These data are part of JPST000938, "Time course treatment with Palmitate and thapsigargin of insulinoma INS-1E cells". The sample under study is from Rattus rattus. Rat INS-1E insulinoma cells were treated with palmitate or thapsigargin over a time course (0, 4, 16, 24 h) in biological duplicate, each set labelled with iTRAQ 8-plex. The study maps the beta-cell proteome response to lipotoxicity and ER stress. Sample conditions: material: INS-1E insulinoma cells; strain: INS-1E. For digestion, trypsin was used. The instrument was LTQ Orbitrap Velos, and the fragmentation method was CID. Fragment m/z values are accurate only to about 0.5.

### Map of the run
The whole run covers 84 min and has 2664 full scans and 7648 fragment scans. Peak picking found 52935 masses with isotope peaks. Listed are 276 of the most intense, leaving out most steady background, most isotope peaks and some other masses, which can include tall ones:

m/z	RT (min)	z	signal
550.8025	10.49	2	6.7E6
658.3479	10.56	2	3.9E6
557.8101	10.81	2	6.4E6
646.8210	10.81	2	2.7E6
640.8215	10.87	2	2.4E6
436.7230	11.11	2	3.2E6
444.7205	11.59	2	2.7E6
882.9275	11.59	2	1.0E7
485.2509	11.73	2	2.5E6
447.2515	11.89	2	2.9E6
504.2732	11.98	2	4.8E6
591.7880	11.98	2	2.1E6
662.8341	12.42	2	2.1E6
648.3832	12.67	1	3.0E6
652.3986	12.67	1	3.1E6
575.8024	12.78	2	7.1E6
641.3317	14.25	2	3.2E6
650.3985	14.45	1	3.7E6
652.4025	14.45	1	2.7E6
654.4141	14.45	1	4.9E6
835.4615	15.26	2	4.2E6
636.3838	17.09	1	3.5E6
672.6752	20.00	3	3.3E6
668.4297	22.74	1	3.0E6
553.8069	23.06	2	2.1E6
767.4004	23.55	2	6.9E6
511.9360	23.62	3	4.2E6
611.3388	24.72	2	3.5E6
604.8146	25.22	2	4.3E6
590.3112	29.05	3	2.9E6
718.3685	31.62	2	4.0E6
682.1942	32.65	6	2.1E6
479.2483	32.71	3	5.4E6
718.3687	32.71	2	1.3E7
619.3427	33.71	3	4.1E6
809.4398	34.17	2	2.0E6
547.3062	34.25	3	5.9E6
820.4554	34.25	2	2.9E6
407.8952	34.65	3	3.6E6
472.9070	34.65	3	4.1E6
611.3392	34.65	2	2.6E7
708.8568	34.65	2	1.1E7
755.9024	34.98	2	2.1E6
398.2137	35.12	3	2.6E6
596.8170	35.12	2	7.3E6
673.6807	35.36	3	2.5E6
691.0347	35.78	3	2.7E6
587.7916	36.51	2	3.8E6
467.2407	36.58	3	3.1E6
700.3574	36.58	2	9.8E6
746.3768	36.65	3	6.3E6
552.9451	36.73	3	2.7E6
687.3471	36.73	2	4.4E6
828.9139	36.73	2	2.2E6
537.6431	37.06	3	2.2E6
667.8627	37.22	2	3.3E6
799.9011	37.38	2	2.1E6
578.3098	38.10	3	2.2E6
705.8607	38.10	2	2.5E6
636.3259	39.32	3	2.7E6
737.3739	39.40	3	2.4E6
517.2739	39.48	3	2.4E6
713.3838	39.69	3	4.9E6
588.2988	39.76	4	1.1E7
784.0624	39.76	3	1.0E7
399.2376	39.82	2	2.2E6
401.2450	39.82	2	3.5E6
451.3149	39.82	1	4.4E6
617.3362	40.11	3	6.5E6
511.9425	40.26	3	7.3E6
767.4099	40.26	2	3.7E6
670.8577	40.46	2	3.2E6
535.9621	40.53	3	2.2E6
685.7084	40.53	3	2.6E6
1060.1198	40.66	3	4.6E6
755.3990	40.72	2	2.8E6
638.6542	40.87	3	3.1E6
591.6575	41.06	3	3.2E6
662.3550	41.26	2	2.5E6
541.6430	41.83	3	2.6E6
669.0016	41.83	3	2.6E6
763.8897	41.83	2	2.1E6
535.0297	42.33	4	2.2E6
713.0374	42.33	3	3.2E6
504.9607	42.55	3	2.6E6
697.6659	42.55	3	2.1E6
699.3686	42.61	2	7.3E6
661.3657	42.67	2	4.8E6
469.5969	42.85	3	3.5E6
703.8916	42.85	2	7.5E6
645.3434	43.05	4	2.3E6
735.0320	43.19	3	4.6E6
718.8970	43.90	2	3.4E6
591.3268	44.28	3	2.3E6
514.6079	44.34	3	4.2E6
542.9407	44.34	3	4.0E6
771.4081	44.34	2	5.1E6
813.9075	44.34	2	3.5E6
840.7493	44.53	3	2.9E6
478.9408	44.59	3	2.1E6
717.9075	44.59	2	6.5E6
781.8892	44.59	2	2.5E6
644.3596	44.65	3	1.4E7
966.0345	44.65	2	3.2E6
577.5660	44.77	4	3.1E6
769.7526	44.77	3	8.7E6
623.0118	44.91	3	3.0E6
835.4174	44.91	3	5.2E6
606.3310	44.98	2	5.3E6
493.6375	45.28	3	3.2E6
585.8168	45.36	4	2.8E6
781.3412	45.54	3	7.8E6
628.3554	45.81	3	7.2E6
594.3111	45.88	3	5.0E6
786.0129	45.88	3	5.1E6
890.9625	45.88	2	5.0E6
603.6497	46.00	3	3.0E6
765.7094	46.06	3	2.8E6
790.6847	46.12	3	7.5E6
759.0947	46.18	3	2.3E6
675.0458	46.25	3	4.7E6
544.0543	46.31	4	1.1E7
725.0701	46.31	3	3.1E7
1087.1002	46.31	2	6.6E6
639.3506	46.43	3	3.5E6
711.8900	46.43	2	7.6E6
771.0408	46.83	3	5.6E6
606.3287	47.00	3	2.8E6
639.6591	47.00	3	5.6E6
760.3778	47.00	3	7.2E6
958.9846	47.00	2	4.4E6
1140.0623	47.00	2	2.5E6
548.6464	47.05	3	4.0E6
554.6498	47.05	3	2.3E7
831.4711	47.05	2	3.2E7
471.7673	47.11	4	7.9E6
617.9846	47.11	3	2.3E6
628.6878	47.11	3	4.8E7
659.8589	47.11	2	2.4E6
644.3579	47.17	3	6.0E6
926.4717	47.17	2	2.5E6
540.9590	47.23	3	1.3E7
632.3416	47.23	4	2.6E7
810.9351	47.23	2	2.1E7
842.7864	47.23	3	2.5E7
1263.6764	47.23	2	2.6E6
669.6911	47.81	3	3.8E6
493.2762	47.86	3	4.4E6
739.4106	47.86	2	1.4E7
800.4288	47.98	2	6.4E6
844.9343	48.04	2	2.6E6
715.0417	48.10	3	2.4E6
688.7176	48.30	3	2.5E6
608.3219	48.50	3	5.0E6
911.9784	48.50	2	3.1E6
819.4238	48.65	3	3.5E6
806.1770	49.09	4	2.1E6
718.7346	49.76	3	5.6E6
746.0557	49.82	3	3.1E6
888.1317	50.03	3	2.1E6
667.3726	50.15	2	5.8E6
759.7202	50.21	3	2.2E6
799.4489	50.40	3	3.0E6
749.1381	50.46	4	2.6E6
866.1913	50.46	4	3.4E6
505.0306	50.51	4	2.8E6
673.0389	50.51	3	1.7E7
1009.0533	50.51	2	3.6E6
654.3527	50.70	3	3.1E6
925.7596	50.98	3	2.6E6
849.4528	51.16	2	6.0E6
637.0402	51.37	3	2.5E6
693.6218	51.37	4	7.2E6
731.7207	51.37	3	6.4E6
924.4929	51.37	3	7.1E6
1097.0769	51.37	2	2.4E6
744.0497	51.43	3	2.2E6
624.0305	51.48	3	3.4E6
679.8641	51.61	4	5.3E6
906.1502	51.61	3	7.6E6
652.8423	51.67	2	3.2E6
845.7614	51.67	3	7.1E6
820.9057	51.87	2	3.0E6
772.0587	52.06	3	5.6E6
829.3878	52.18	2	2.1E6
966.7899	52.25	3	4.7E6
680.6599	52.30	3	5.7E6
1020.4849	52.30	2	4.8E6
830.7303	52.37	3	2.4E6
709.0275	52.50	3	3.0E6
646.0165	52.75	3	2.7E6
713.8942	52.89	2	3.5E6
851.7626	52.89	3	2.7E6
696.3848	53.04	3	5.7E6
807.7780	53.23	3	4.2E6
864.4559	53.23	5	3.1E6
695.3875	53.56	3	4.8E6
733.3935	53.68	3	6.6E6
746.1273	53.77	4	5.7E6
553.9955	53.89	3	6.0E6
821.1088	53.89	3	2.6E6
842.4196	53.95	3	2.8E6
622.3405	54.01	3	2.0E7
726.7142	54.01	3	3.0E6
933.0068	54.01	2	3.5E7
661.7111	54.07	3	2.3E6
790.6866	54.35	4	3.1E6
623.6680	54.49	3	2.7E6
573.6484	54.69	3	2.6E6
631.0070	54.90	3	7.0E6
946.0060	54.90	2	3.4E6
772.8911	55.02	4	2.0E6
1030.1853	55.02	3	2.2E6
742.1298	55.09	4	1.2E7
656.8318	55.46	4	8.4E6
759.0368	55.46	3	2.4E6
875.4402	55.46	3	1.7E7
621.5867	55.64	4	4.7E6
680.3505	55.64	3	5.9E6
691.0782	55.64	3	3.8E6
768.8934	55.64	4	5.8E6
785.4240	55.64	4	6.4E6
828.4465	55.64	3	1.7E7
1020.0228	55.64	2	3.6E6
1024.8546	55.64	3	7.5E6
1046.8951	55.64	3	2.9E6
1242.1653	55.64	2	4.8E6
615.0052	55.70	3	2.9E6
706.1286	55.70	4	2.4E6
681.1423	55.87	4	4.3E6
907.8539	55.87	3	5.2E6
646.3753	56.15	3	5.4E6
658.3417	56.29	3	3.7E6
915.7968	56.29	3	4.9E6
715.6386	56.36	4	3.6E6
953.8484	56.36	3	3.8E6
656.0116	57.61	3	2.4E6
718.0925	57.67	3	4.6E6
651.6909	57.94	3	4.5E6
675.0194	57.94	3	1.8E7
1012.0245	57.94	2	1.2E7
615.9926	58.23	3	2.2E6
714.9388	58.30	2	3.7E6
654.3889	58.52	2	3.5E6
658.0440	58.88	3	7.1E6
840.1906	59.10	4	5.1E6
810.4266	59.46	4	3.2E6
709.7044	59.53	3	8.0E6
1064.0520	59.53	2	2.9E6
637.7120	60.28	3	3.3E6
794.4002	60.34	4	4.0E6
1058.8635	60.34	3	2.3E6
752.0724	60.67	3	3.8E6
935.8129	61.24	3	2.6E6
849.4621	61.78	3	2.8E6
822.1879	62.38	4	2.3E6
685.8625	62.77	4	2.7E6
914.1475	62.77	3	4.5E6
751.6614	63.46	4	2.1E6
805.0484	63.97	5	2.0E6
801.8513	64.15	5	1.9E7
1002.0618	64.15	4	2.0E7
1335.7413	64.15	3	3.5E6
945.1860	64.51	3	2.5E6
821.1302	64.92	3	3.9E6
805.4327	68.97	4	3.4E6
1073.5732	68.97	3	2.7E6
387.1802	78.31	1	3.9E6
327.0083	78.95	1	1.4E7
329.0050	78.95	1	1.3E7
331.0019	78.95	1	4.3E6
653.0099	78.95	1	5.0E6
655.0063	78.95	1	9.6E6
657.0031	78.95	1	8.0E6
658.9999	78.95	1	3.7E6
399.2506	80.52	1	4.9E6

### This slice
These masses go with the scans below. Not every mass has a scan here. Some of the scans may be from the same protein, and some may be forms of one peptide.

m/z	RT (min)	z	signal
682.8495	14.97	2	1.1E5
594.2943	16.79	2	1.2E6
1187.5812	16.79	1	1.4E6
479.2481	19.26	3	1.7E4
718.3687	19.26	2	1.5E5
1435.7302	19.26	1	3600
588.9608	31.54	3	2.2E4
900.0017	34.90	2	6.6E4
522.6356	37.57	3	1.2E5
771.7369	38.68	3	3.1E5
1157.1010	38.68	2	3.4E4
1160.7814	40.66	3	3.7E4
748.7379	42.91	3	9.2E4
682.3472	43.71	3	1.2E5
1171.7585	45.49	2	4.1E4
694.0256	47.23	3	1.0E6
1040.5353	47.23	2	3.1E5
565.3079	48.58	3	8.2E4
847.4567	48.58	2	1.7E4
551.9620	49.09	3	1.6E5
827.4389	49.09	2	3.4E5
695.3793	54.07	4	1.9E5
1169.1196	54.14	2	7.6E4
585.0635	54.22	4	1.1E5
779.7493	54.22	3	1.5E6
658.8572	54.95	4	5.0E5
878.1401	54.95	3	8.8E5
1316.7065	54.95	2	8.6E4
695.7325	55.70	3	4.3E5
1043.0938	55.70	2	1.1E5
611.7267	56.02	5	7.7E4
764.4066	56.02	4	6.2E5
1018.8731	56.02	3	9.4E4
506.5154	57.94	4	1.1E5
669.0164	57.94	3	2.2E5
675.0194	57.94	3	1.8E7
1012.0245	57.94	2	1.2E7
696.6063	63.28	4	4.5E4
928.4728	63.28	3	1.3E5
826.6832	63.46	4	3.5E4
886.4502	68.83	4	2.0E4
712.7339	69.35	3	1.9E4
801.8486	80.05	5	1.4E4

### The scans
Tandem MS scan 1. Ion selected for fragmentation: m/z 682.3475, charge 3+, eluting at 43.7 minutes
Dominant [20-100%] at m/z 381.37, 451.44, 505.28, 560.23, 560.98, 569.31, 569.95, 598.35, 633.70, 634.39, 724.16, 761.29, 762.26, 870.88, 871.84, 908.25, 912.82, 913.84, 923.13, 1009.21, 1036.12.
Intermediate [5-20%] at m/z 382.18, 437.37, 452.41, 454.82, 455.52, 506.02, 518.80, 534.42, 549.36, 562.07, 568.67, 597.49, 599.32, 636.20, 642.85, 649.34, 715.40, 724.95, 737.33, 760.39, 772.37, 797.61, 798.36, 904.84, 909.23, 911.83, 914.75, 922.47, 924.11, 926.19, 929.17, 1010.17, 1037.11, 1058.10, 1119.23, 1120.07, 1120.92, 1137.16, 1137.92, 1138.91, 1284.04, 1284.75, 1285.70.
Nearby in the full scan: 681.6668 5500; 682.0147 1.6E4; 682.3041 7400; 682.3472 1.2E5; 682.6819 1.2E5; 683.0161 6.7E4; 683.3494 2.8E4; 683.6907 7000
First choice: (+304.21)-DESTGEITFYM(+15.99)K(+304.21) [very high, 99%]
From: Phospholipid-transporting ATPase (Atp9a, A0A8I6GI47, Rattus norvegicus)
Interpreted peaks:
454.82	y4++
505.28	y5++
518.80	b7++
560.23	b8-H2O++
569.31	b8++
598.35	y2
599.32	y2 isotope
633.70	b9-H2O++
636.20	b3
642.85	b9++
715.40	b10-H2O++
724.16	b10++
737.33	b4
761.29	y3
762.26	y3 isotope
797.61	b11++
908.25	y4
909.23	y4 isotope
923.13	b6
924.11	b6 isotope
1009.21	y5
1010.17	y5 isotope
1036.12	b7
1037.11	b7 isotope
1137.16	b8

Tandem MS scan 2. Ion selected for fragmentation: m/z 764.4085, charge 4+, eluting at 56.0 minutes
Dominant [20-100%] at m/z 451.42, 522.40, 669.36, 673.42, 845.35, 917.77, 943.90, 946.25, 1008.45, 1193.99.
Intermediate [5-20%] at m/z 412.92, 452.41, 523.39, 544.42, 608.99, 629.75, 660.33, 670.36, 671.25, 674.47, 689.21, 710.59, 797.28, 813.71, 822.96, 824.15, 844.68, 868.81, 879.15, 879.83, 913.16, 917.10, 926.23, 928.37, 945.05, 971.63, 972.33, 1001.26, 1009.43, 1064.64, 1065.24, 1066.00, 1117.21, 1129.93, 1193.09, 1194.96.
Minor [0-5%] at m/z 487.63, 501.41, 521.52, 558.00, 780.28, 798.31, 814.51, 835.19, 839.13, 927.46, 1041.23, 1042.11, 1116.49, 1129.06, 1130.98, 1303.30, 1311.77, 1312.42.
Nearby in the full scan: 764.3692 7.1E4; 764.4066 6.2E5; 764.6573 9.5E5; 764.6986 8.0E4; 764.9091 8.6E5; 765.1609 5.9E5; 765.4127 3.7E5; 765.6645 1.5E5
First choice: (+304.21)-RIDTPSLEEPSDLEELEQFAK(+304.21) [very high, 99%]
From: POU domain, class 2, transcription factor 1 (Pou2f1, P31503, Rattus norvegicus)
Interpreted peaks:
451.42	y1
452.41	y1 isotope
522.40	y2
523.39	y2 isotope
544.42	b7++
608.99	b8++
669.36	y3
670.36	y3 isotope
673.42	b9++
797.28	y4
798.31	y4 isotope
822.96	b12++
879.83	b13++
943.90	b14++
1008.45	b15++
1041.23	y15++
1065.24	b16++
1129.93	b17++
1193.99	b18++

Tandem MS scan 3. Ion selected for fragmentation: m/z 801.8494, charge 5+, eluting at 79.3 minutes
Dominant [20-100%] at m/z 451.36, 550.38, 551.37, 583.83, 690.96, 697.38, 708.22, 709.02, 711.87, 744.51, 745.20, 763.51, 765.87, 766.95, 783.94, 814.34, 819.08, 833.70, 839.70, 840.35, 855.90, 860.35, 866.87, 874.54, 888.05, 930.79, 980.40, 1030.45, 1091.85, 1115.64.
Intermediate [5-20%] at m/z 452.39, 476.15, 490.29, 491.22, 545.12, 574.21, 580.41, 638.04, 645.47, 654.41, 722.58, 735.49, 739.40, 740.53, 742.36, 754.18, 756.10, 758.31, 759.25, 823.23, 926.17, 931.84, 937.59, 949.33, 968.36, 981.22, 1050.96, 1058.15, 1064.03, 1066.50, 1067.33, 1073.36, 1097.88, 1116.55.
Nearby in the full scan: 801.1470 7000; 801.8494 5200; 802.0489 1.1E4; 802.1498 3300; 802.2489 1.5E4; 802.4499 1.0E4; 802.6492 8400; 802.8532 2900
First choice: (+304.21)-NIILEEGK(+304.21)EILVGDVGQTVDDPYTTFVK(+304.21) [very high, 99%]
From: Cofilin-1 (Cfl1, P45592, Rattus norvegicus)
Interpreted peaks:
451.36	y1
452.39	y1 isotope
550.38	y2
551.37	y2 isotope
645.47	b3
697.38	y3
874.54	b10++
888.05	y13++
937.59	y14++
1073.36	y17++ or b7

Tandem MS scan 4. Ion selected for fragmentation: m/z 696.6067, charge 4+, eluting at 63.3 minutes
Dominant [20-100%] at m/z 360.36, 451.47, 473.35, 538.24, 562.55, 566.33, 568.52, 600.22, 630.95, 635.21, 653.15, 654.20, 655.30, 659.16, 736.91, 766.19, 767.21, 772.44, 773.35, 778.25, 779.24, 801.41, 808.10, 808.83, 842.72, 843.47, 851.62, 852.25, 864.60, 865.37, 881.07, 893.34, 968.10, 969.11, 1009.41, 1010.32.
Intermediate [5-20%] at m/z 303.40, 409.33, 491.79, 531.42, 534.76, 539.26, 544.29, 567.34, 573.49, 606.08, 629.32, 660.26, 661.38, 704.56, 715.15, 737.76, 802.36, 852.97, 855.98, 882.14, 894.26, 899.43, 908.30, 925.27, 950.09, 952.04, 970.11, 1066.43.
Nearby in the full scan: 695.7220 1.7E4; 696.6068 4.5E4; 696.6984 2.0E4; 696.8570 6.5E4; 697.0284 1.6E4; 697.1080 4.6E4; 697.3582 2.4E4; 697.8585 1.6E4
First choice: (+304.21)-LSRGQAVEDVLETLSDIDEM(+15.99)SR [very high, 99%]
From: Integrator complex subunit 1 (Ints1, F1M8D7, Rattus norvegicus)
Interpreted peaks:
538.24	y4
573.49	b8++
630.95	b9++
653.15	y5
654.20	y5 isotope
736.91	b11++
766.19	y6
767.21	y6 isotope
801.41	b12++
851.62	b13++
881.07	y7
882.14	y7 isotope
899.43	b6-H2O or b14-H2O++
908.30	b14++
952.04	b15++
968.10	y8
969.11	y8 isotope
1009.41	b16++
1066.43	b17++

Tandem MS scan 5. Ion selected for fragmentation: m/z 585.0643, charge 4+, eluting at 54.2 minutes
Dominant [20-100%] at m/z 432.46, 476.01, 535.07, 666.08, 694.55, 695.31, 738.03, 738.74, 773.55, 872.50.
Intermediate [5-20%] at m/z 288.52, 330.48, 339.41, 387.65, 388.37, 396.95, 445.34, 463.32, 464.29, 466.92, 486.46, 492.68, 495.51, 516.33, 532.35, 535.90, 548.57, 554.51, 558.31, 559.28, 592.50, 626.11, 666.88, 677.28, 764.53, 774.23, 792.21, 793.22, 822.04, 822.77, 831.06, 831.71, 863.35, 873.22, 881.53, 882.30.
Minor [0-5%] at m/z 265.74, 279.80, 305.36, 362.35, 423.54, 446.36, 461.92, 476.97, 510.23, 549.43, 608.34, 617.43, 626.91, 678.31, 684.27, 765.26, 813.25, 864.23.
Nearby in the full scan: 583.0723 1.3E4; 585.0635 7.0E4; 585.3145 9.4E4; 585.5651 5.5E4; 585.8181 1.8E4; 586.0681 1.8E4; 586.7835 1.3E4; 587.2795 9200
First choice: (+304.21)-GTITDASGFDPLRDAEVLR [very high, 99%]
From: Annexin (Anxa11, F7FLB7, Rattus norvegicus)
Interpreted peaks:
432.46	b6++
463.32	b2 or y12+++
516.33	y4
535.07	y9++
558.31	b3-H2O
559.28	b3-H2O isotope
666.08	y11++
677.28	b4
678.31	b4 isotope
694.55	y12++
738.03	y13++
773.55	y14++
774.23	b5-H2O
792.21	b5
793.22	b5 isotope
822.04	y15-H2O++
831.06	y15++
863.35	b6
864.23	b6 isotope
872.50	y16-H2O++
881.53	y16++

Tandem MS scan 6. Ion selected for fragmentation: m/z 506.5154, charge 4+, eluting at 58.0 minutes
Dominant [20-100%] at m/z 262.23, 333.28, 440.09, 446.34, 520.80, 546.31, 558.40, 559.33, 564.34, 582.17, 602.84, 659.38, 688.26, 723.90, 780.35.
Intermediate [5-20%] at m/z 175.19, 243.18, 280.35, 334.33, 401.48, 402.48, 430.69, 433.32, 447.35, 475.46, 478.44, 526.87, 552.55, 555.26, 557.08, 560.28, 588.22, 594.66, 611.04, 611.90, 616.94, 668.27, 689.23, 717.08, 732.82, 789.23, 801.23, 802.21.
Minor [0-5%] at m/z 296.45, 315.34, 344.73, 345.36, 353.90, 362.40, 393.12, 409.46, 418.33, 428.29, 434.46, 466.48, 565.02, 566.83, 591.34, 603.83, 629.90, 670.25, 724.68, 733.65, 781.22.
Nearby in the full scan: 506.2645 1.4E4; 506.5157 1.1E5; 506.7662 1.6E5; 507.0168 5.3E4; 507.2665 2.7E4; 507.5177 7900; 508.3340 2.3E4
First choice: (+304.21)-GAGTDENC(+57.02)LIEILASR [very high, 99%]
From: Annexin A10 (Anxa10, A0ABK0L9T9, Rattus norvegicus)
Interpreted peaks:
175.19	y1
262.23	y2
333.28	y3
428.29	y4-H2O
433.32	b2
446.34	y4
447.35	y4 isotope
546.31	b8-H2O++
555.26	b8++
591.34	b4
602.84	b9-H2O++
659.38	y11++
688.26	y6
689.23	y6 isotope
717.08	y12++
723.90	b11-H2O++
732.82	b11++
780.35	b12-H2O++
789.23	b12++

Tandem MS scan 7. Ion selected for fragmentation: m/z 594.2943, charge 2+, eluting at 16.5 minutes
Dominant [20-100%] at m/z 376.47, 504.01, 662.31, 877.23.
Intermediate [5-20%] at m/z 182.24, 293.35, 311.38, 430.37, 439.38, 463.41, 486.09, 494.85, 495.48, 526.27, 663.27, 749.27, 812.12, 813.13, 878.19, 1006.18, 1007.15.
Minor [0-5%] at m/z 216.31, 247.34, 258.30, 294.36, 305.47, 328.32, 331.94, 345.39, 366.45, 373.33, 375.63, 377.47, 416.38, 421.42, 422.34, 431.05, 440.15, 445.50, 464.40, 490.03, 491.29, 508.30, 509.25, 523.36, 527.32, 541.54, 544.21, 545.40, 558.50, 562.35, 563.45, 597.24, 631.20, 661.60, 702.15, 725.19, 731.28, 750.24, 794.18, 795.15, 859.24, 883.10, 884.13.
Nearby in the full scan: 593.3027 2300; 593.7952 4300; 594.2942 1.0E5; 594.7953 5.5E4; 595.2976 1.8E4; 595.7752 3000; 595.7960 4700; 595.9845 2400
First choice: (+304.21)-ASQASQEY [very high, 99%]
From: Histone H2A (H2ax, A0ABK0LP06, Rattus norvegicus)
Interpreted peaks:
182.24	y1
311.38	y2
376.47	b1
377.47	b1 isotope
439.38	y3
463.41	b2
464.40	b2 isotope
509.25	y4-NH3
526.27	y4
527.32	y4 isotope
662.31	b4
663.27	b4 isotope
749.27	b5
750.24	b5 isotope
812.12	y7
813.13	y7 isotope
877.23	b6
878.19	b6 isotope

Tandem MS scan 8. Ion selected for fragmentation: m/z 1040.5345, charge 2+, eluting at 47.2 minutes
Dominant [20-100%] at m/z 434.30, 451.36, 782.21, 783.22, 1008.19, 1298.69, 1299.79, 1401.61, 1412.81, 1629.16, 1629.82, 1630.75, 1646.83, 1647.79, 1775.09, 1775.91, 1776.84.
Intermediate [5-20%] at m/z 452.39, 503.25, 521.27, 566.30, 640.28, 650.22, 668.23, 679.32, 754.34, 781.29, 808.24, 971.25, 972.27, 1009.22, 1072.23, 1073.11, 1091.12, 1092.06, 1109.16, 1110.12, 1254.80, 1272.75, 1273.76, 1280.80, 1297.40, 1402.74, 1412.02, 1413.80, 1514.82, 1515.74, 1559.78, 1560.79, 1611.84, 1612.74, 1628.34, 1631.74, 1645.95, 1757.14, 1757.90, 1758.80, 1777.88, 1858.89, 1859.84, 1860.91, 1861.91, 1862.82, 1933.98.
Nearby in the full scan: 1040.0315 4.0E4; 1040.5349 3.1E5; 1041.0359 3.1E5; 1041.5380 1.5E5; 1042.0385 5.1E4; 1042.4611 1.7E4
First choice: (+304.21)-ESFNPETYELDK(+304.21) [very high, 99%]
From: Selenide, water dikinase 1 (Sephs1, A6JLZ9, Rattus norvegicus)
Interpreted peaks:
434.30	b1
451.36	y1
452.39	y1 isotope
503.25	b2-H2O
521.27	b2
566.30	y2
640.28	a3
650.22	b3-H2O
668.23	b3
679.32	y3
754.34	a4
782.21	b4
783.22	b4 isotope
808.24	y4
971.25	y5
972.27	y5 isotope
1272.75	b8
1273.76	b8 isotope
1298.69	y8
1299.79	y8 isotope
1401.61	b9
1402.74	b9 isotope
1412.81	y9
1413.80	y9 isotope
1514.82	b10
1515.74	b10 isotope
1559.78	y10
1560.79	y10 isotope
1611.84	b11-H2O
1629.82	b11
1630.75	b11 isotope
1646.83	y11
1647.79	y11 isotope

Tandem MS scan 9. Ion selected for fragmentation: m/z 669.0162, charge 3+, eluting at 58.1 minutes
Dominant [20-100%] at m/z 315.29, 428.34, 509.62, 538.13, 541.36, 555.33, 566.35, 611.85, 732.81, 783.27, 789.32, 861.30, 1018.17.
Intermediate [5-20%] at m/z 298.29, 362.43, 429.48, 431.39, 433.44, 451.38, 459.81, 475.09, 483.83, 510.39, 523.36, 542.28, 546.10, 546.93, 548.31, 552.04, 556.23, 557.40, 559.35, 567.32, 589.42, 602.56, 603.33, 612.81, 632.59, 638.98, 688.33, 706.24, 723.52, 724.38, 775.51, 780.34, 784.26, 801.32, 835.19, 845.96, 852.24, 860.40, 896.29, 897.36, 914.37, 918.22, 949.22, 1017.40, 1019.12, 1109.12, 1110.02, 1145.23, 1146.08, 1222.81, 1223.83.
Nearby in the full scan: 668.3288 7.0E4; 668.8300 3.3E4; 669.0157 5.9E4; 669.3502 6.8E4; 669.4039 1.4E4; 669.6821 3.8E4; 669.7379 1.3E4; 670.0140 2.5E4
Against scan 6, this peptide measures about 18.01 Da lighter. Shared peaks include that scan's b2, b8++, b11++ and b12++. Moved by the same mass: that scan's y3 to 315.29, y4 to 428.34.
First choice: (+304.21)-GAGTDENC(+57.02)LIEILAS(-18.01)R [high, 85%]
From: Annexin A10 (Anxa10, A0ABK0L9T9, Rattus norvegicus)
Interpreted peaks:
315.29	y3
362.43	b1
428.34	y4
429.48	y4 isotope
433.44	b2
523.36	y5-H2O
541.36	y5
542.28	y5 isotope
555.33	b8++
611.85	b9++
688.33	b5-H2O
706.24	b5
732.81	b11++
783.27	y7
784.26	y7 isotope
789.32	b12++
845.96	b13++

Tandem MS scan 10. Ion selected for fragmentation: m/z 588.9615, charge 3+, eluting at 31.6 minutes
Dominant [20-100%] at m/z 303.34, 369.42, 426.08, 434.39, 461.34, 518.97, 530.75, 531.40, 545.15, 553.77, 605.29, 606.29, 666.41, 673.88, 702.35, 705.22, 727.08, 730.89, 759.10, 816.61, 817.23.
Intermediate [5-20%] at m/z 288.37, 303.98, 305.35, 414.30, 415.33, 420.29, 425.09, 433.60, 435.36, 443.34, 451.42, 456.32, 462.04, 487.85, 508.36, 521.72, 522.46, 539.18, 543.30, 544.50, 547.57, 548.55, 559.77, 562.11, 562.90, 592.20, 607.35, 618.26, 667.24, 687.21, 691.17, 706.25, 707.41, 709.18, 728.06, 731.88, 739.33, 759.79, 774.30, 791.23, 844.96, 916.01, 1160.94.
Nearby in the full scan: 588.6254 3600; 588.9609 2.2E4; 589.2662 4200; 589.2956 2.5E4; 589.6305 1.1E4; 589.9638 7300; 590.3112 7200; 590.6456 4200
First choice: (+304.21)-EPSSPDGGEPGYIR [very high, 99%]
From: Phospholipid-transporting ATPase ABCA3 (Abca3, A0A0G2K1Q8, Rattus norvegicus)
Interpreted peaks:
288.37	y2
303.34	y5++
425.09	y8++
434.39	b1
435.36	b1 isotope
451.42	y3
487.85	b7++
508.36	y4
530.75	y10++
531.40	b2
605.29	y5
606.29	y5 isotope
618.26	b3
666.41	y13++
705.22	b4
706.25	b4 isotope
739.33	b12++
774.30	y7-NH3 or a5
791.23	y7

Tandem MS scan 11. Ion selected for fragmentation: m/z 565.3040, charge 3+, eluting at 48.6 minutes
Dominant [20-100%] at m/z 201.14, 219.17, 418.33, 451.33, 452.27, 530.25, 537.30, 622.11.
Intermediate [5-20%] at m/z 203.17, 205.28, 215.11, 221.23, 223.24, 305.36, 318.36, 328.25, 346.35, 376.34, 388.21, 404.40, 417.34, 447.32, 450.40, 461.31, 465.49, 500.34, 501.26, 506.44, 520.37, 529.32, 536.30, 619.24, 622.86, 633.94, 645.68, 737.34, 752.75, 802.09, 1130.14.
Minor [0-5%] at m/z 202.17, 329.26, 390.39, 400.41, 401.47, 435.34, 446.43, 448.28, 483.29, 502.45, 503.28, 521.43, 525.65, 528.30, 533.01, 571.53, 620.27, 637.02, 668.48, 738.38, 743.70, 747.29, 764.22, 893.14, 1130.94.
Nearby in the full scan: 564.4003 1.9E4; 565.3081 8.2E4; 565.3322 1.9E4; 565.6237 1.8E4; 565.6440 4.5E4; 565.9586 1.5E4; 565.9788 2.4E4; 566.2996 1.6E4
First choice: (+42.01)-M(+15.99)DVERLQEALK(+304.21) [high, 90%]
From: Protein phosphatase 4, regulatory subunit 2 (Ppp4r2, D4A8H5, Rattus norvegicus)
Interpreted peaks:
318.36	y3++
451.33	y1
452.27	y1 isotope
503.28	y6++
530.25	b8++
622.11	b10++
752.75	y10++

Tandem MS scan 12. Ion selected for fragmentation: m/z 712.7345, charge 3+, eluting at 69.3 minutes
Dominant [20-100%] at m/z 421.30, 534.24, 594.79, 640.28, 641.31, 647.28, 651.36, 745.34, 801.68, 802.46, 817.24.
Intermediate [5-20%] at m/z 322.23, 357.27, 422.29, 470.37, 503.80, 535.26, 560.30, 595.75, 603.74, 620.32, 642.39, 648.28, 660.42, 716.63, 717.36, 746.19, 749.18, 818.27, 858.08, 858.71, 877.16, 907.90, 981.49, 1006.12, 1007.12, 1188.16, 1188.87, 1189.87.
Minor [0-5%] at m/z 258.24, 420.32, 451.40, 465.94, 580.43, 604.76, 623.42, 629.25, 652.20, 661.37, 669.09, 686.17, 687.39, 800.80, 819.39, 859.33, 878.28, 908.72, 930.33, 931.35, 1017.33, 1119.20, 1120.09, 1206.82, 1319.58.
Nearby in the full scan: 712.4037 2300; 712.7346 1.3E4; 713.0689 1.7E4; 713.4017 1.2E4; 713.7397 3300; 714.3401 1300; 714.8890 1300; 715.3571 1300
First choice: (+304.21)-DTVEQELSLLGLLVM(+15.99)R [very high, 99%]
From: Polyamine-transporting ATPase 13A2 (Atp13a2, F1MAA4, Rattus norvegicus)
Interpreted peaks:
322.23	y2
420.32	b1
421.30	y3
422.29	y3 isotope
465.94	y8++
503.80	b6++
534.24	y4
535.26	y4 isotope
560.30	b7++
594.79	b8-H2O++
603.74	b8++
620.32	b3
629.25	y5-H2O
647.28	y5
648.28	y5 isotope
651.36	b9-H2O++
660.42	b9++
717.36	b10++
745.34	b11++
749.18	b4
801.68	b12++
817.24	y7
818.27	y7 isotope
858.71	b13++ or y15++
907.90	b14++
930.33	y8
931.35	y8 isotope
981.49	b15++
1319.58	b9

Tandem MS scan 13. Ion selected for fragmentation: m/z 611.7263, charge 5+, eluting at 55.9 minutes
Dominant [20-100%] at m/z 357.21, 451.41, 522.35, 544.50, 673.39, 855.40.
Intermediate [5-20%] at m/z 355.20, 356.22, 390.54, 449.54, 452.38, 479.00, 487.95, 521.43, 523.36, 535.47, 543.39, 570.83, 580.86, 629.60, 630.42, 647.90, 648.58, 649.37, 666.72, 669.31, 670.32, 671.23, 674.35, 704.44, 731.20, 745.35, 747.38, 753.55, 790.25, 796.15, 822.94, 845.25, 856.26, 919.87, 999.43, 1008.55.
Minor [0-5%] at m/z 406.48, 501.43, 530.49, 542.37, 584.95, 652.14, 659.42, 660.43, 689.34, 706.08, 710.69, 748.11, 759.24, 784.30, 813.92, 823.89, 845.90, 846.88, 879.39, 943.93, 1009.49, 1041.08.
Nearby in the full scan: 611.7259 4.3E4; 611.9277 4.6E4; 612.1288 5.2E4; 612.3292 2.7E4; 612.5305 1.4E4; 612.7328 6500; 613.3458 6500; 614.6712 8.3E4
Same neutral mass as scan 2, in a different charge state and at about the same time. The peaks in common include that scan's b7++, b9++, b12++, b15++, y1, y2, y3 and y15++.
First choice: (+304.21)-RIDTPSLEEPSDLEELEQFAK(+304.21) [very high, 99%]
From: POU domain, class 2, transcription factor 1 (Pou2f1, P31503, Rattus norvegicus)
Interpreted peaks:
451.41	y1
452.38	y1 isotope
487.95	b6++
522.35	y2
523.36	y2 isotope
544.50	b7++
649.37	y8++
669.31	y3
670.32	y3 isotope
673.39	b9++
689.34	b3
822.94	b12++
855.40	y12++
999.43	b15-H2O++
1008.55	b15++
1041.08	y15++

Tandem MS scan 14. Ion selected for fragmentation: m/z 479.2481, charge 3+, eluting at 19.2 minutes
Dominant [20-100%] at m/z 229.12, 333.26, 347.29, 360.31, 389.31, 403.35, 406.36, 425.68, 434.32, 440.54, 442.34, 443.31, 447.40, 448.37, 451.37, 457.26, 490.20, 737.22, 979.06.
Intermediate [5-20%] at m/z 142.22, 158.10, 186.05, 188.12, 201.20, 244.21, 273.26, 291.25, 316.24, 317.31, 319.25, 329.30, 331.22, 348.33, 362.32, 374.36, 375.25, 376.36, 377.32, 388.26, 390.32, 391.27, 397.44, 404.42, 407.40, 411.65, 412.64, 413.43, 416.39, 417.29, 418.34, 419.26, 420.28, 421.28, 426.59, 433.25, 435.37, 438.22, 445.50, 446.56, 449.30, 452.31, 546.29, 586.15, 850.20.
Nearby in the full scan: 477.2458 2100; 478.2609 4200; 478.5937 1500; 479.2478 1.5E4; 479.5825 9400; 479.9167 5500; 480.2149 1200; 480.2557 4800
First choice: (+304.21)-ESTDLEPGAGR [very high, 99%]
From: Dedicator of cytokinesis 8 (Dock8, A0A8I6A829, Rattus norvegicus)
Interpreted peaks:
229.12	y5++
360.31	y4
425.68	b5++
434.32	b1
435.37	b1 isotope
457.26	y5
490.20	b6++
586.15	y6
737.22	b4

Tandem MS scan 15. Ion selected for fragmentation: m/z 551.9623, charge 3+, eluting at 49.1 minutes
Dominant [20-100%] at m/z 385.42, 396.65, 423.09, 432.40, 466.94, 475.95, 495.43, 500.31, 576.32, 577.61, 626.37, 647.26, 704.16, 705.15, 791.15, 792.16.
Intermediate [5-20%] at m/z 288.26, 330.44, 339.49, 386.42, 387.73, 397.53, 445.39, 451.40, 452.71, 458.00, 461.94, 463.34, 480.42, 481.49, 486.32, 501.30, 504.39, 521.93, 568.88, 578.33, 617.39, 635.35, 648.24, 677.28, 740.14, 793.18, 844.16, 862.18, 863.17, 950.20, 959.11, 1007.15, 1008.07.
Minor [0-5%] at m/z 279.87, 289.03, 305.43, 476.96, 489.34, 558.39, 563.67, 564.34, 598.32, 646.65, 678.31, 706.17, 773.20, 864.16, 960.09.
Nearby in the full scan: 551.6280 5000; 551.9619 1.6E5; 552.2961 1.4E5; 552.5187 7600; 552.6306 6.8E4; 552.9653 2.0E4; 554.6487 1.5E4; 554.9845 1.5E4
Relative to scan 5, this peptide measures about 683.36 Da lighter. The peaks in common include that scan's b4, b5 and b6++. Moved by the same mass, divided by the ion's charge: that scan's y15++ to 489.34 (y9++ here).
First choice: (+304.21)-GTITDASGFDPLR [very high, 99%]
From: Annexin (Anxa11, F7FLB7, Rattus norvegicus)
Interpreted peaks:
288.26	y2
385.42	y3
386.42	y3 isotope
396.65	y7++ or b5++
432.40	b6++
463.34	b2
466.94	b7-H2O++
475.95	b7++
489.34	y9++
495.43	b8-H2O++
500.31	y4
501.30	y4 isotope
504.39	b8++
576.32	b3
577.61	b9++
626.37	b10-H2O++
635.35	b10++
646.65	y12++
647.26	y5
648.24	y5 isotope
677.28	b4
678.31	b4 isotope
704.16	y6
705.15	y6 isotope
791.15	y7
792.16	b5
793.18	b5 isotope

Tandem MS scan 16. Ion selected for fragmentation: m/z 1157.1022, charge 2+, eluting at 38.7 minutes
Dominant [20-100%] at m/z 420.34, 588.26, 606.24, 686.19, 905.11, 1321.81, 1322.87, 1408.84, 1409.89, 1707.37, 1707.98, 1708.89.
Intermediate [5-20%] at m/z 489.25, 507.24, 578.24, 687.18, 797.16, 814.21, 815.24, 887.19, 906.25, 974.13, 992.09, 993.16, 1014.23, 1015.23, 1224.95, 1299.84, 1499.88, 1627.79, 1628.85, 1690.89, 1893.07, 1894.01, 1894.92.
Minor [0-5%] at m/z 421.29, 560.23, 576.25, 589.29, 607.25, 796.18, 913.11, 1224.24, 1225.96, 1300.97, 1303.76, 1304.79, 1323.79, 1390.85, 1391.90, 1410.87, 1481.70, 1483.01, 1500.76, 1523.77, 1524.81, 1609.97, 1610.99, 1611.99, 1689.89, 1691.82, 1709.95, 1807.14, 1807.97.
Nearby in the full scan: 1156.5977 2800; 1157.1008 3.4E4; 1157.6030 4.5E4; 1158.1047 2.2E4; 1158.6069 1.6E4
First choice: (+304.21)-DSVPSDSPPITVQPQANTR [very high, 99%]
From: AVL9 cell migration associated (Avl9, A0ABK0LC07, Rattus norvegicus)
Interpreted peaks:
420.34	b1
421.29	b1 isotope
489.25	b2-H2O
507.24	b2
578.24	a3
588.26	b3-H2O
606.24	b3
607.25	b3 isotope
686.19	y6
687.18	y6 isotope
814.21	y7
815.24	y7 isotope
905.11	b6
906.25	b6 isotope
992.09	b7
993.16	b7 isotope
1014.23	y9
1015.23	y9 isotope
1299.84	b10
1300.97	b10 isotope
1303.76	y12-H2O
1304.79	y12-NH3
1321.81	y12
1322.87	y12 isotope
1390.85	y13-H2O
1408.84	y13
1409.89	y13 isotope
1481.70	b12-H2O
1499.88	b12
1500.76	b12 isotope
1523.77	y14
1524.81	y14 isotope
1609.97	b13-H2O
1610.99	b13-H2O isotope
1627.79	b13
1628.85	b13 isotope
1689.89	y16-H2O
1690.89	y16-NH3
1691.82	y16-NH3 isotope
1707.98	y16
1708.89	y16 isotope
1894.01	y18
1894.92	y18 isotope

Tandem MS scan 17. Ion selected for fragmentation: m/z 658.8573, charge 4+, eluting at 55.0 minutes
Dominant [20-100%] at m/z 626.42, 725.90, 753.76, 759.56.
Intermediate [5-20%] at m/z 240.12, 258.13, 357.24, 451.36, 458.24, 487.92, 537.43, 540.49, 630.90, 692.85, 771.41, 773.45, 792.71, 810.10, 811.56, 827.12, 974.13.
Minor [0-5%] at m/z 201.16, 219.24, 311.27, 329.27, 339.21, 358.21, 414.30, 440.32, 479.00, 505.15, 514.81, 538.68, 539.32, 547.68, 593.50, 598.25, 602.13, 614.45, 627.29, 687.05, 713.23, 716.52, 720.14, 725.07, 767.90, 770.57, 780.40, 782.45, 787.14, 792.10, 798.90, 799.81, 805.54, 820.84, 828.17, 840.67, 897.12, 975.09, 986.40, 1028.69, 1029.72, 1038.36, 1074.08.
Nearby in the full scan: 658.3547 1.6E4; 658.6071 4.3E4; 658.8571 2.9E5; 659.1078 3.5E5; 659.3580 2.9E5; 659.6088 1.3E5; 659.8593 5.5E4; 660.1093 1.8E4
First choice: (+42.01)-ASGVTVNDEVIK(+304.21)VFNDM(+15.99)K(+304.21) [very high, 99%]
From: Cofilin 2, muscle (Predicted), isoform CRA_b (Cfl2, A6HBL2, Rattus norvegicus)
Interpreted peaks:
201.16	b2
240.12	b3-H2O
258.13	b3
339.21	b4-H2O
357.24	b4
358.21	b4 isotope
440.32	b5-H2O
451.36	y1
487.92	y5++
539.32	b6-H2O
692.85	y12+++
725.90	y13+++
759.56	y14+++
771.41	b12-H2O++
780.40	b12++
792.71	y15+++
811.56	y16+++

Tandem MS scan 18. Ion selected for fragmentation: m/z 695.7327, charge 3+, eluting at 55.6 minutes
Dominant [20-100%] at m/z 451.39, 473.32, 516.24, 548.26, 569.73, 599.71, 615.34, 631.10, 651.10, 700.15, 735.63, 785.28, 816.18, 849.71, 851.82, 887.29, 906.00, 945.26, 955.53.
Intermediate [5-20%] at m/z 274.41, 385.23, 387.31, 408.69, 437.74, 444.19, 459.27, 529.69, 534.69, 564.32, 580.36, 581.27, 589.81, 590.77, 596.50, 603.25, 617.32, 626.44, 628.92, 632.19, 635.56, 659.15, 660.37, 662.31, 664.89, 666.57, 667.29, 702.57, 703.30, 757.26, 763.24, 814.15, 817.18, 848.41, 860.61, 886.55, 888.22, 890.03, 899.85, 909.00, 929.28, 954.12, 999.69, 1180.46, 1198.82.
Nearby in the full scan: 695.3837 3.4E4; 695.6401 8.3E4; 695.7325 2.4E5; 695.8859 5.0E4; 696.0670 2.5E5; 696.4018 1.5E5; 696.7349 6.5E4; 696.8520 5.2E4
First choice: (+304.21)-VAEVIAPTADGAAVELVR [very high, 99%]
From: RIMS binding protein 2 (Rimbp2, D4A2L1, Rattus norvegicus)
Interpreted peaks:
387.31	y3
516.24	y4
599.71	y12++
615.34	y5
635.56	y13++
664.89	b11++
703.30	b4
735.63	b13++
757.26	y7
785.28	b14++
887.29	b6
888.22	b6 isotope
929.28	y9

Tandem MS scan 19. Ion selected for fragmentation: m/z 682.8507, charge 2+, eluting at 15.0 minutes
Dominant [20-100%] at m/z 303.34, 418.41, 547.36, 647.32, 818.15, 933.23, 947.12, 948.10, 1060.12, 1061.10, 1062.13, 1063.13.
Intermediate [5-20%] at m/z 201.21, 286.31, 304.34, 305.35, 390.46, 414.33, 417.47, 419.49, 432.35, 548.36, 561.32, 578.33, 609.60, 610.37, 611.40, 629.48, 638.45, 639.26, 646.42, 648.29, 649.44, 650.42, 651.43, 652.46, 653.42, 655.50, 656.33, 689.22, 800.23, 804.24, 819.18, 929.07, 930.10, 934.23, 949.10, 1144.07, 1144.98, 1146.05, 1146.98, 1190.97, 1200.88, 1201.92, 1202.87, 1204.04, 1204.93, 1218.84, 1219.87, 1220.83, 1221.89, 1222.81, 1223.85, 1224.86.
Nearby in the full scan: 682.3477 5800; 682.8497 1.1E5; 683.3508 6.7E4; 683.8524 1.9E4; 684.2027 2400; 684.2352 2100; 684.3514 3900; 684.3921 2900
First choice: (+304.21)-IEEQEEQR [very high, 99%]
From: Eukaryotic translation initiation factor 4 gamma, 3 (Eif4g3, A0A8I6A378, Rattus norvegicus)
Interpreted peaks:
303.34	y2
418.41	b1
419.49	b1 isotope
432.35	y3
547.36	b2
548.36	b2 isotope
561.32	y4
689.22	y5
800.23	y6-H2O
804.24	b4
818.15	y6
819.18	y6 isotope
933.23	b5
934.23	b5 isotope
947.12	y7
948.10	y7 isotope

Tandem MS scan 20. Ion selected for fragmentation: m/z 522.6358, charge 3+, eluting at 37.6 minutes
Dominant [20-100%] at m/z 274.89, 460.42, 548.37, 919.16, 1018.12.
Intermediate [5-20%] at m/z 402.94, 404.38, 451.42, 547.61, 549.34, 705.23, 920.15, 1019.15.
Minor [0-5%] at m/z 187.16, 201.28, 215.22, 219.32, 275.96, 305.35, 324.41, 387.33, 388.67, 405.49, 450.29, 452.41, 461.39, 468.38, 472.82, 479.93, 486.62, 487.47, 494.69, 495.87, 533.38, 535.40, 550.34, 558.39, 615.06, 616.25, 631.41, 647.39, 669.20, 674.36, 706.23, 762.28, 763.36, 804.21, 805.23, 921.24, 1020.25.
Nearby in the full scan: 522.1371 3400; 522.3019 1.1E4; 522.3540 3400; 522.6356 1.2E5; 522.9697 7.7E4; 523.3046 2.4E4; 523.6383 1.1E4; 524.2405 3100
First choice: (+304.21)-VEGDVDVPK(+304.21) [very high, 99%]
From: Gasdermin A (Gsdma, D3ZA32, Rattus norvegicus)
Interpreted peaks:
274.89	y2++
324.41	y3++
402.94	b5++
404.38	b1
405.49	b1 isotope
451.42	y1 or b6-H2O++
460.42	b6++
533.38	b2
548.37	y2
549.34	y2 isotope
705.23	b4
706.23	b4 isotope
762.28	y4
763.36	y4 isotope
804.21	b5
805.23	b5 isotope
919.16	b6
920.15	b6 isotope
1018.12	b7
1019.15	b7 isotope

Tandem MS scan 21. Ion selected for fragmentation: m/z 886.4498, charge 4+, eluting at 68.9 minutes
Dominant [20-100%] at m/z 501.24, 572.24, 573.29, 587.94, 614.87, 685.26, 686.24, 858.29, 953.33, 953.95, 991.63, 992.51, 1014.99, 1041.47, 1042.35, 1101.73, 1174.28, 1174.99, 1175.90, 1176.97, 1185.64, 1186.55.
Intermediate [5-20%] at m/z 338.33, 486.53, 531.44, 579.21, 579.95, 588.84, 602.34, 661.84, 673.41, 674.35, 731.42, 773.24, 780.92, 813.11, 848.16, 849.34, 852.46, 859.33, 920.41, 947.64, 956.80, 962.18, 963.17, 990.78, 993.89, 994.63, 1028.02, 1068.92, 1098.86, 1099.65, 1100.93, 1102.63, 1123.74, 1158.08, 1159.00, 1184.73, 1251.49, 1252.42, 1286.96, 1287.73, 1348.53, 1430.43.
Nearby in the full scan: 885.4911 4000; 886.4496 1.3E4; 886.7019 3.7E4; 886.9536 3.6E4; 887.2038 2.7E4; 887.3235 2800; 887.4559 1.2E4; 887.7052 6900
First choice: (+304.21)-LLAAGQLADALSQFHAAVDGDPDNYIAYYR [very high, 99%]
From: DnaJ homolog subfamily C member 3 (Dnajc3, Q9R0T3, Rattus norvegicus)
Interpreted peaks:
501.24	y3
572.24	y4
573.29	y4 isotope
587.94	y9++
602.34	b3
673.41	b4
674.35	b4 isotope
685.26	y5
686.24	y5 isotope
731.42	y12++
780.92	y13++
848.16	y6
849.34	y6 isotope
858.29	b6
859.33	b6 isotope
920.41	y16++
956.80	b16++
962.18	y7
992.51	b17++
993.89	y17++
1041.47	b18++
1098.86	b19++
1101.73	y19++
1158.08	y20++
1174.28	y9
1251.49	y22++
1286.96	y23++
1348.53	b24++

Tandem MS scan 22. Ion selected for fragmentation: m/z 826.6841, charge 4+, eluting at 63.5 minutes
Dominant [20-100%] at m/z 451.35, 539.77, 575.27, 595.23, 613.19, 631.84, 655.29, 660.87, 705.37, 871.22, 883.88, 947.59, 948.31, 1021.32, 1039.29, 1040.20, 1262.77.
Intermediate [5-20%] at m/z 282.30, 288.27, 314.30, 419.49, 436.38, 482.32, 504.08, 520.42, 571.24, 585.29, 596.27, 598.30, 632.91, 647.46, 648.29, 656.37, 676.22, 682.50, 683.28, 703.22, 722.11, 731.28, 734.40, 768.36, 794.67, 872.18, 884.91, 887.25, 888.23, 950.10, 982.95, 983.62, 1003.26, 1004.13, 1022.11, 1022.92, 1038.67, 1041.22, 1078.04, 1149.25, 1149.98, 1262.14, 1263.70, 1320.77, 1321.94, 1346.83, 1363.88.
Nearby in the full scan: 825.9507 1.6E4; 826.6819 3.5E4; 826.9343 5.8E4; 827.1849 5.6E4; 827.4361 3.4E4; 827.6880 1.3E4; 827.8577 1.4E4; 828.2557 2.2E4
First choice: (+304.21)-NEC(+57.02)LEAGALFQDPSFPALPSSLGFK(+304.21) [very high, 99%]
From: Calpain-2 catalytic subunit (Capn2, Q07009, Rattus norvegicus)
Interpreted peaks:
451.35	y1
539.77	b7++
575.27	b8++
598.30	y2
631.84	b9++
655.29	y3
656.37	y3 isotope
660.87	y10++
705.37	b10++
734.40	y11++
768.36	y4
883.88	y14++
947.59	y15++
983.62	b15-H2O++
1003.26	b6-H2O
1004.13	b6-H2O isotope
1021.32	b6 or y16++
1039.29	y7
1040.20	y7 isotope
1078.04	y17++
1262.77	b9
1263.70	b9 isotope
1320.77	y10
1321.94	y10 isotope

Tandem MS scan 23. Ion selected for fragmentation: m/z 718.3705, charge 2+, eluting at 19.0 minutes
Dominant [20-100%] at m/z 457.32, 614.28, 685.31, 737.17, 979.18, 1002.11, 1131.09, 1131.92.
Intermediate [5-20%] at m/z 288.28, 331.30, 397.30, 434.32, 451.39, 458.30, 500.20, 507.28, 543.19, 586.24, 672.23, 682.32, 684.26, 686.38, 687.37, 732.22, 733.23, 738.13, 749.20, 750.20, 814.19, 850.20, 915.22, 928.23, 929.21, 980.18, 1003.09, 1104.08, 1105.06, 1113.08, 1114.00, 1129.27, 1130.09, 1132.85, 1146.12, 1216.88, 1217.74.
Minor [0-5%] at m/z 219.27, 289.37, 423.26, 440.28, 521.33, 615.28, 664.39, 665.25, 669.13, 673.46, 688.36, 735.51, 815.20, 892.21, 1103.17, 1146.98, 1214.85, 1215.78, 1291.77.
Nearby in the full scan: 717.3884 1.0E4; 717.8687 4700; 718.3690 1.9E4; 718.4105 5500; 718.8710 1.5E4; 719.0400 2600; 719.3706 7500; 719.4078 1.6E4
The same neutral mass as scan 14, in a different charge state and at about the same time. The peaks in common include that scan's b1, b4, y5 and y6.
First choice: (+304.21)-ESTDLEPGAGR [very high, 99%]
From: Dedicator of cytokinesis 8 (Dock8, A0A8I6A829, Rattus norvegicus)
Interpreted peaks:
434.32	b1
457.32	y5
586.24	y6
682.32	y7-NH3
737.17	b4
738.13	b4 isotope
814.19	y8
815.20	y8 isotope
850.20	b5
915.22	y9
979.18	b6
980.18	b6 isotope
1002.11	y10
1003.09	y10 isotope

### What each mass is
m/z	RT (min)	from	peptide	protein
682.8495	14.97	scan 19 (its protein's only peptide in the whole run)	(+304.21)-IEEQEEQR	Eif4g3 (rests on one peptide)
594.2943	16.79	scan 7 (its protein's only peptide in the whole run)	(+304.21)-ASQASQEY	H2ax (rests on one peptide)
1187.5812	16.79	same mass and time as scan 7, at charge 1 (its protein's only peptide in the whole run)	(+304.21)-ASQASQEY	H2ax (rests on one peptide)
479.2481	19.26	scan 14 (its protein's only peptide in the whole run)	(+304.21)-ESTDLEPGAGR	Dock8 (rests on one peptide)
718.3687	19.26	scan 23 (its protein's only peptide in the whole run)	(+304.21)-ESTDLEPGAGR	Dock8 (rests on one peptide)
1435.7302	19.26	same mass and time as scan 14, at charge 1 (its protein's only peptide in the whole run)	(+304.21)-ESTDLEPGAGR	Dock8 (rests on one peptide)
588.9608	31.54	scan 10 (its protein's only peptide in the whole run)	(+304.21)-EPSSPDGGEPGYIR	Abca3 (rests on one peptide)
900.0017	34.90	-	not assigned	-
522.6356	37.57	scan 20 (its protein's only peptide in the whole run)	(+304.21)-VEGDVDVPK(+304.21)	Gsdma (rests on one peptide)
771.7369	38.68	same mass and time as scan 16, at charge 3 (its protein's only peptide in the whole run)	(+304.21)-DSVPSDSPPITVQPQANTR	Avl9 (rests on one peptide)
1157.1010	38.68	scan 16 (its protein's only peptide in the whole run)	(+304.21)-DSVPSDSPPITVQPQANTR	Avl9 (rests on one peptide)
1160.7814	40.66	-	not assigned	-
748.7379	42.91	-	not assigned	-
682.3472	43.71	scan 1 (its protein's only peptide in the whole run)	(+304.21)-DESTGEITFYM(+15.99)K(+304.21)	Atp9a (rests on one peptide)
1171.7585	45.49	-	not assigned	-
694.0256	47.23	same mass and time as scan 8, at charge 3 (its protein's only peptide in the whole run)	(+304.21)-ESFNPETYELDK(+304.21)	Sephs1 (rests on one peptide)
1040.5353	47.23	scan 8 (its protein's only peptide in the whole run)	(+304.21)-ESFNPETYELDK(+304.21)	Sephs1 (rests on one peptide)
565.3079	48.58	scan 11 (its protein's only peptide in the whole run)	(+42.01)-M(+15.99)DVERLQEALK(+304.21)	Ppp4r2 (rests on one peptide)
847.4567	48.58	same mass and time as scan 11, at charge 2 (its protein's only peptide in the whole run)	(+42.01)-M(+15.99)DVERLQEALK(+304.21)	Ppp4r2 (rests on one peptide)
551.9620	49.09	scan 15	(+304.21)-GTITDASGFDPLR	Anxa11
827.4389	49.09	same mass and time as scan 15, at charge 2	(+304.21)-GTITDASGFDPLR	Anxa11
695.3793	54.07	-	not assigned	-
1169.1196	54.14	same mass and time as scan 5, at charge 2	(+304.21)-GTITDASGFDPLRDAEVLR	Anxa11
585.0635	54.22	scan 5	(+304.21)-GTITDASGFDPLRDAEVLR	Anxa11
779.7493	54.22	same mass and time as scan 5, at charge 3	(+304.21)-GTITDASGFDPLRDAEVLR	Anxa11
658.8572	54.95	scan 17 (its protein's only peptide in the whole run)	(+42.01)-ASGVTVNDEVIK(+304.21)VFNDM(+15.99)K(+304.21)	Cfl2 (rests on one peptide)
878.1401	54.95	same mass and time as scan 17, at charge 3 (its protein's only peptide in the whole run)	(+42.01)-ASGVTVNDEVIK(+304.21)VFNDM(+15.99)K(+304.21)	Cfl2 (rests on one peptide)
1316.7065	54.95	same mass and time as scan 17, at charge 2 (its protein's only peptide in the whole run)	(+42.01)-ASGVTVNDEVIK(+304.21)VFNDM(+15.99)K(+304.21)	Cfl2 (rests on one peptide)
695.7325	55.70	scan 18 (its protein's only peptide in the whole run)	(+304.21)-VAEVIAPTADGAAVELVR	Rimbp2 (rests on one peptide)
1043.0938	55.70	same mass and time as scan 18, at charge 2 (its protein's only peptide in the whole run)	(+304.21)-VAEVIAPTADGAAVELVR	Rimbp2 (rests on one peptide)
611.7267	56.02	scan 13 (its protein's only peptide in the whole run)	(+304.21)-RIDTPSLEEPSDLEELEQFAK(+304.21)	Pou2f1 (rests on one peptide)
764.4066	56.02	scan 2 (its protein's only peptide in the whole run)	(+304.21)-RIDTPSLEEPSDLEELEQFAK(+304.21)	Pou2f1 (rests on one peptide)
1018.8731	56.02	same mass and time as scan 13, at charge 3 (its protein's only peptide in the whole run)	(+304.21)-RIDTPSLEEPSDLEELEQFAK(+304.21)	Pou2f1 (rests on one peptide)
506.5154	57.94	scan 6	(+304.21)-GAGTDENC(+57.02)LIEILASR	Anxa10
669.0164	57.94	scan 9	(+304.21)-GAGTDENC(+57.02)LIEILAS(-18.01)R	Anxa10
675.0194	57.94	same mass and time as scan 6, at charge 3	(+304.21)-GAGTDENC(+57.02)LIEILASR	Anxa10
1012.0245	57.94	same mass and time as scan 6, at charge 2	(+304.21)-GAGTDENC(+57.02)LIEILASR	Anxa10
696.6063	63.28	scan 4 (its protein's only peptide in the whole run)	(+304.21)-LSRGQAVEDVLETLSDIDEM(+15.99)SR	Ints1 (rests on one peptide)
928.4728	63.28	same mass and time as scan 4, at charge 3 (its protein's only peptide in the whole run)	(+304.21)-LSRGQAVEDVLETLSDIDEM(+15.99)SR	Ints1 (rests on one peptide)
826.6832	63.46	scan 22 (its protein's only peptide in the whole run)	(+304.21)-NEC(+57.02)LEAGALFQDPSFPALPSSLGFK(+304.21)	Capn2 (rests on one peptide)
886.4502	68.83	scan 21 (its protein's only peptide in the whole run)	(+304.21)-LLAAGQLADALSQFHAAVDGDPDNYIAYYR	Dnajc3 (rests on one peptide)
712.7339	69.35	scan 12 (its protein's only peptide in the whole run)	(+304.21)-DTVEQELSLLGLLVM(+15.99)R	Atp13a2 (rests on one peptide)
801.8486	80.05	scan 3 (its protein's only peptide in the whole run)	(+304.21)-NIILEEGK(+304.21)EILVGDVGQTVDDPYTTFVK(+304.21)	Cfl1 (rests on one peptide)

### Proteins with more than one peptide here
- Scans 5 and 15: 2 peptides of Annexin (Anxa11, F7FLB7, Rattus norvegicus). These scans cover residues 293-311 of its 606 residues.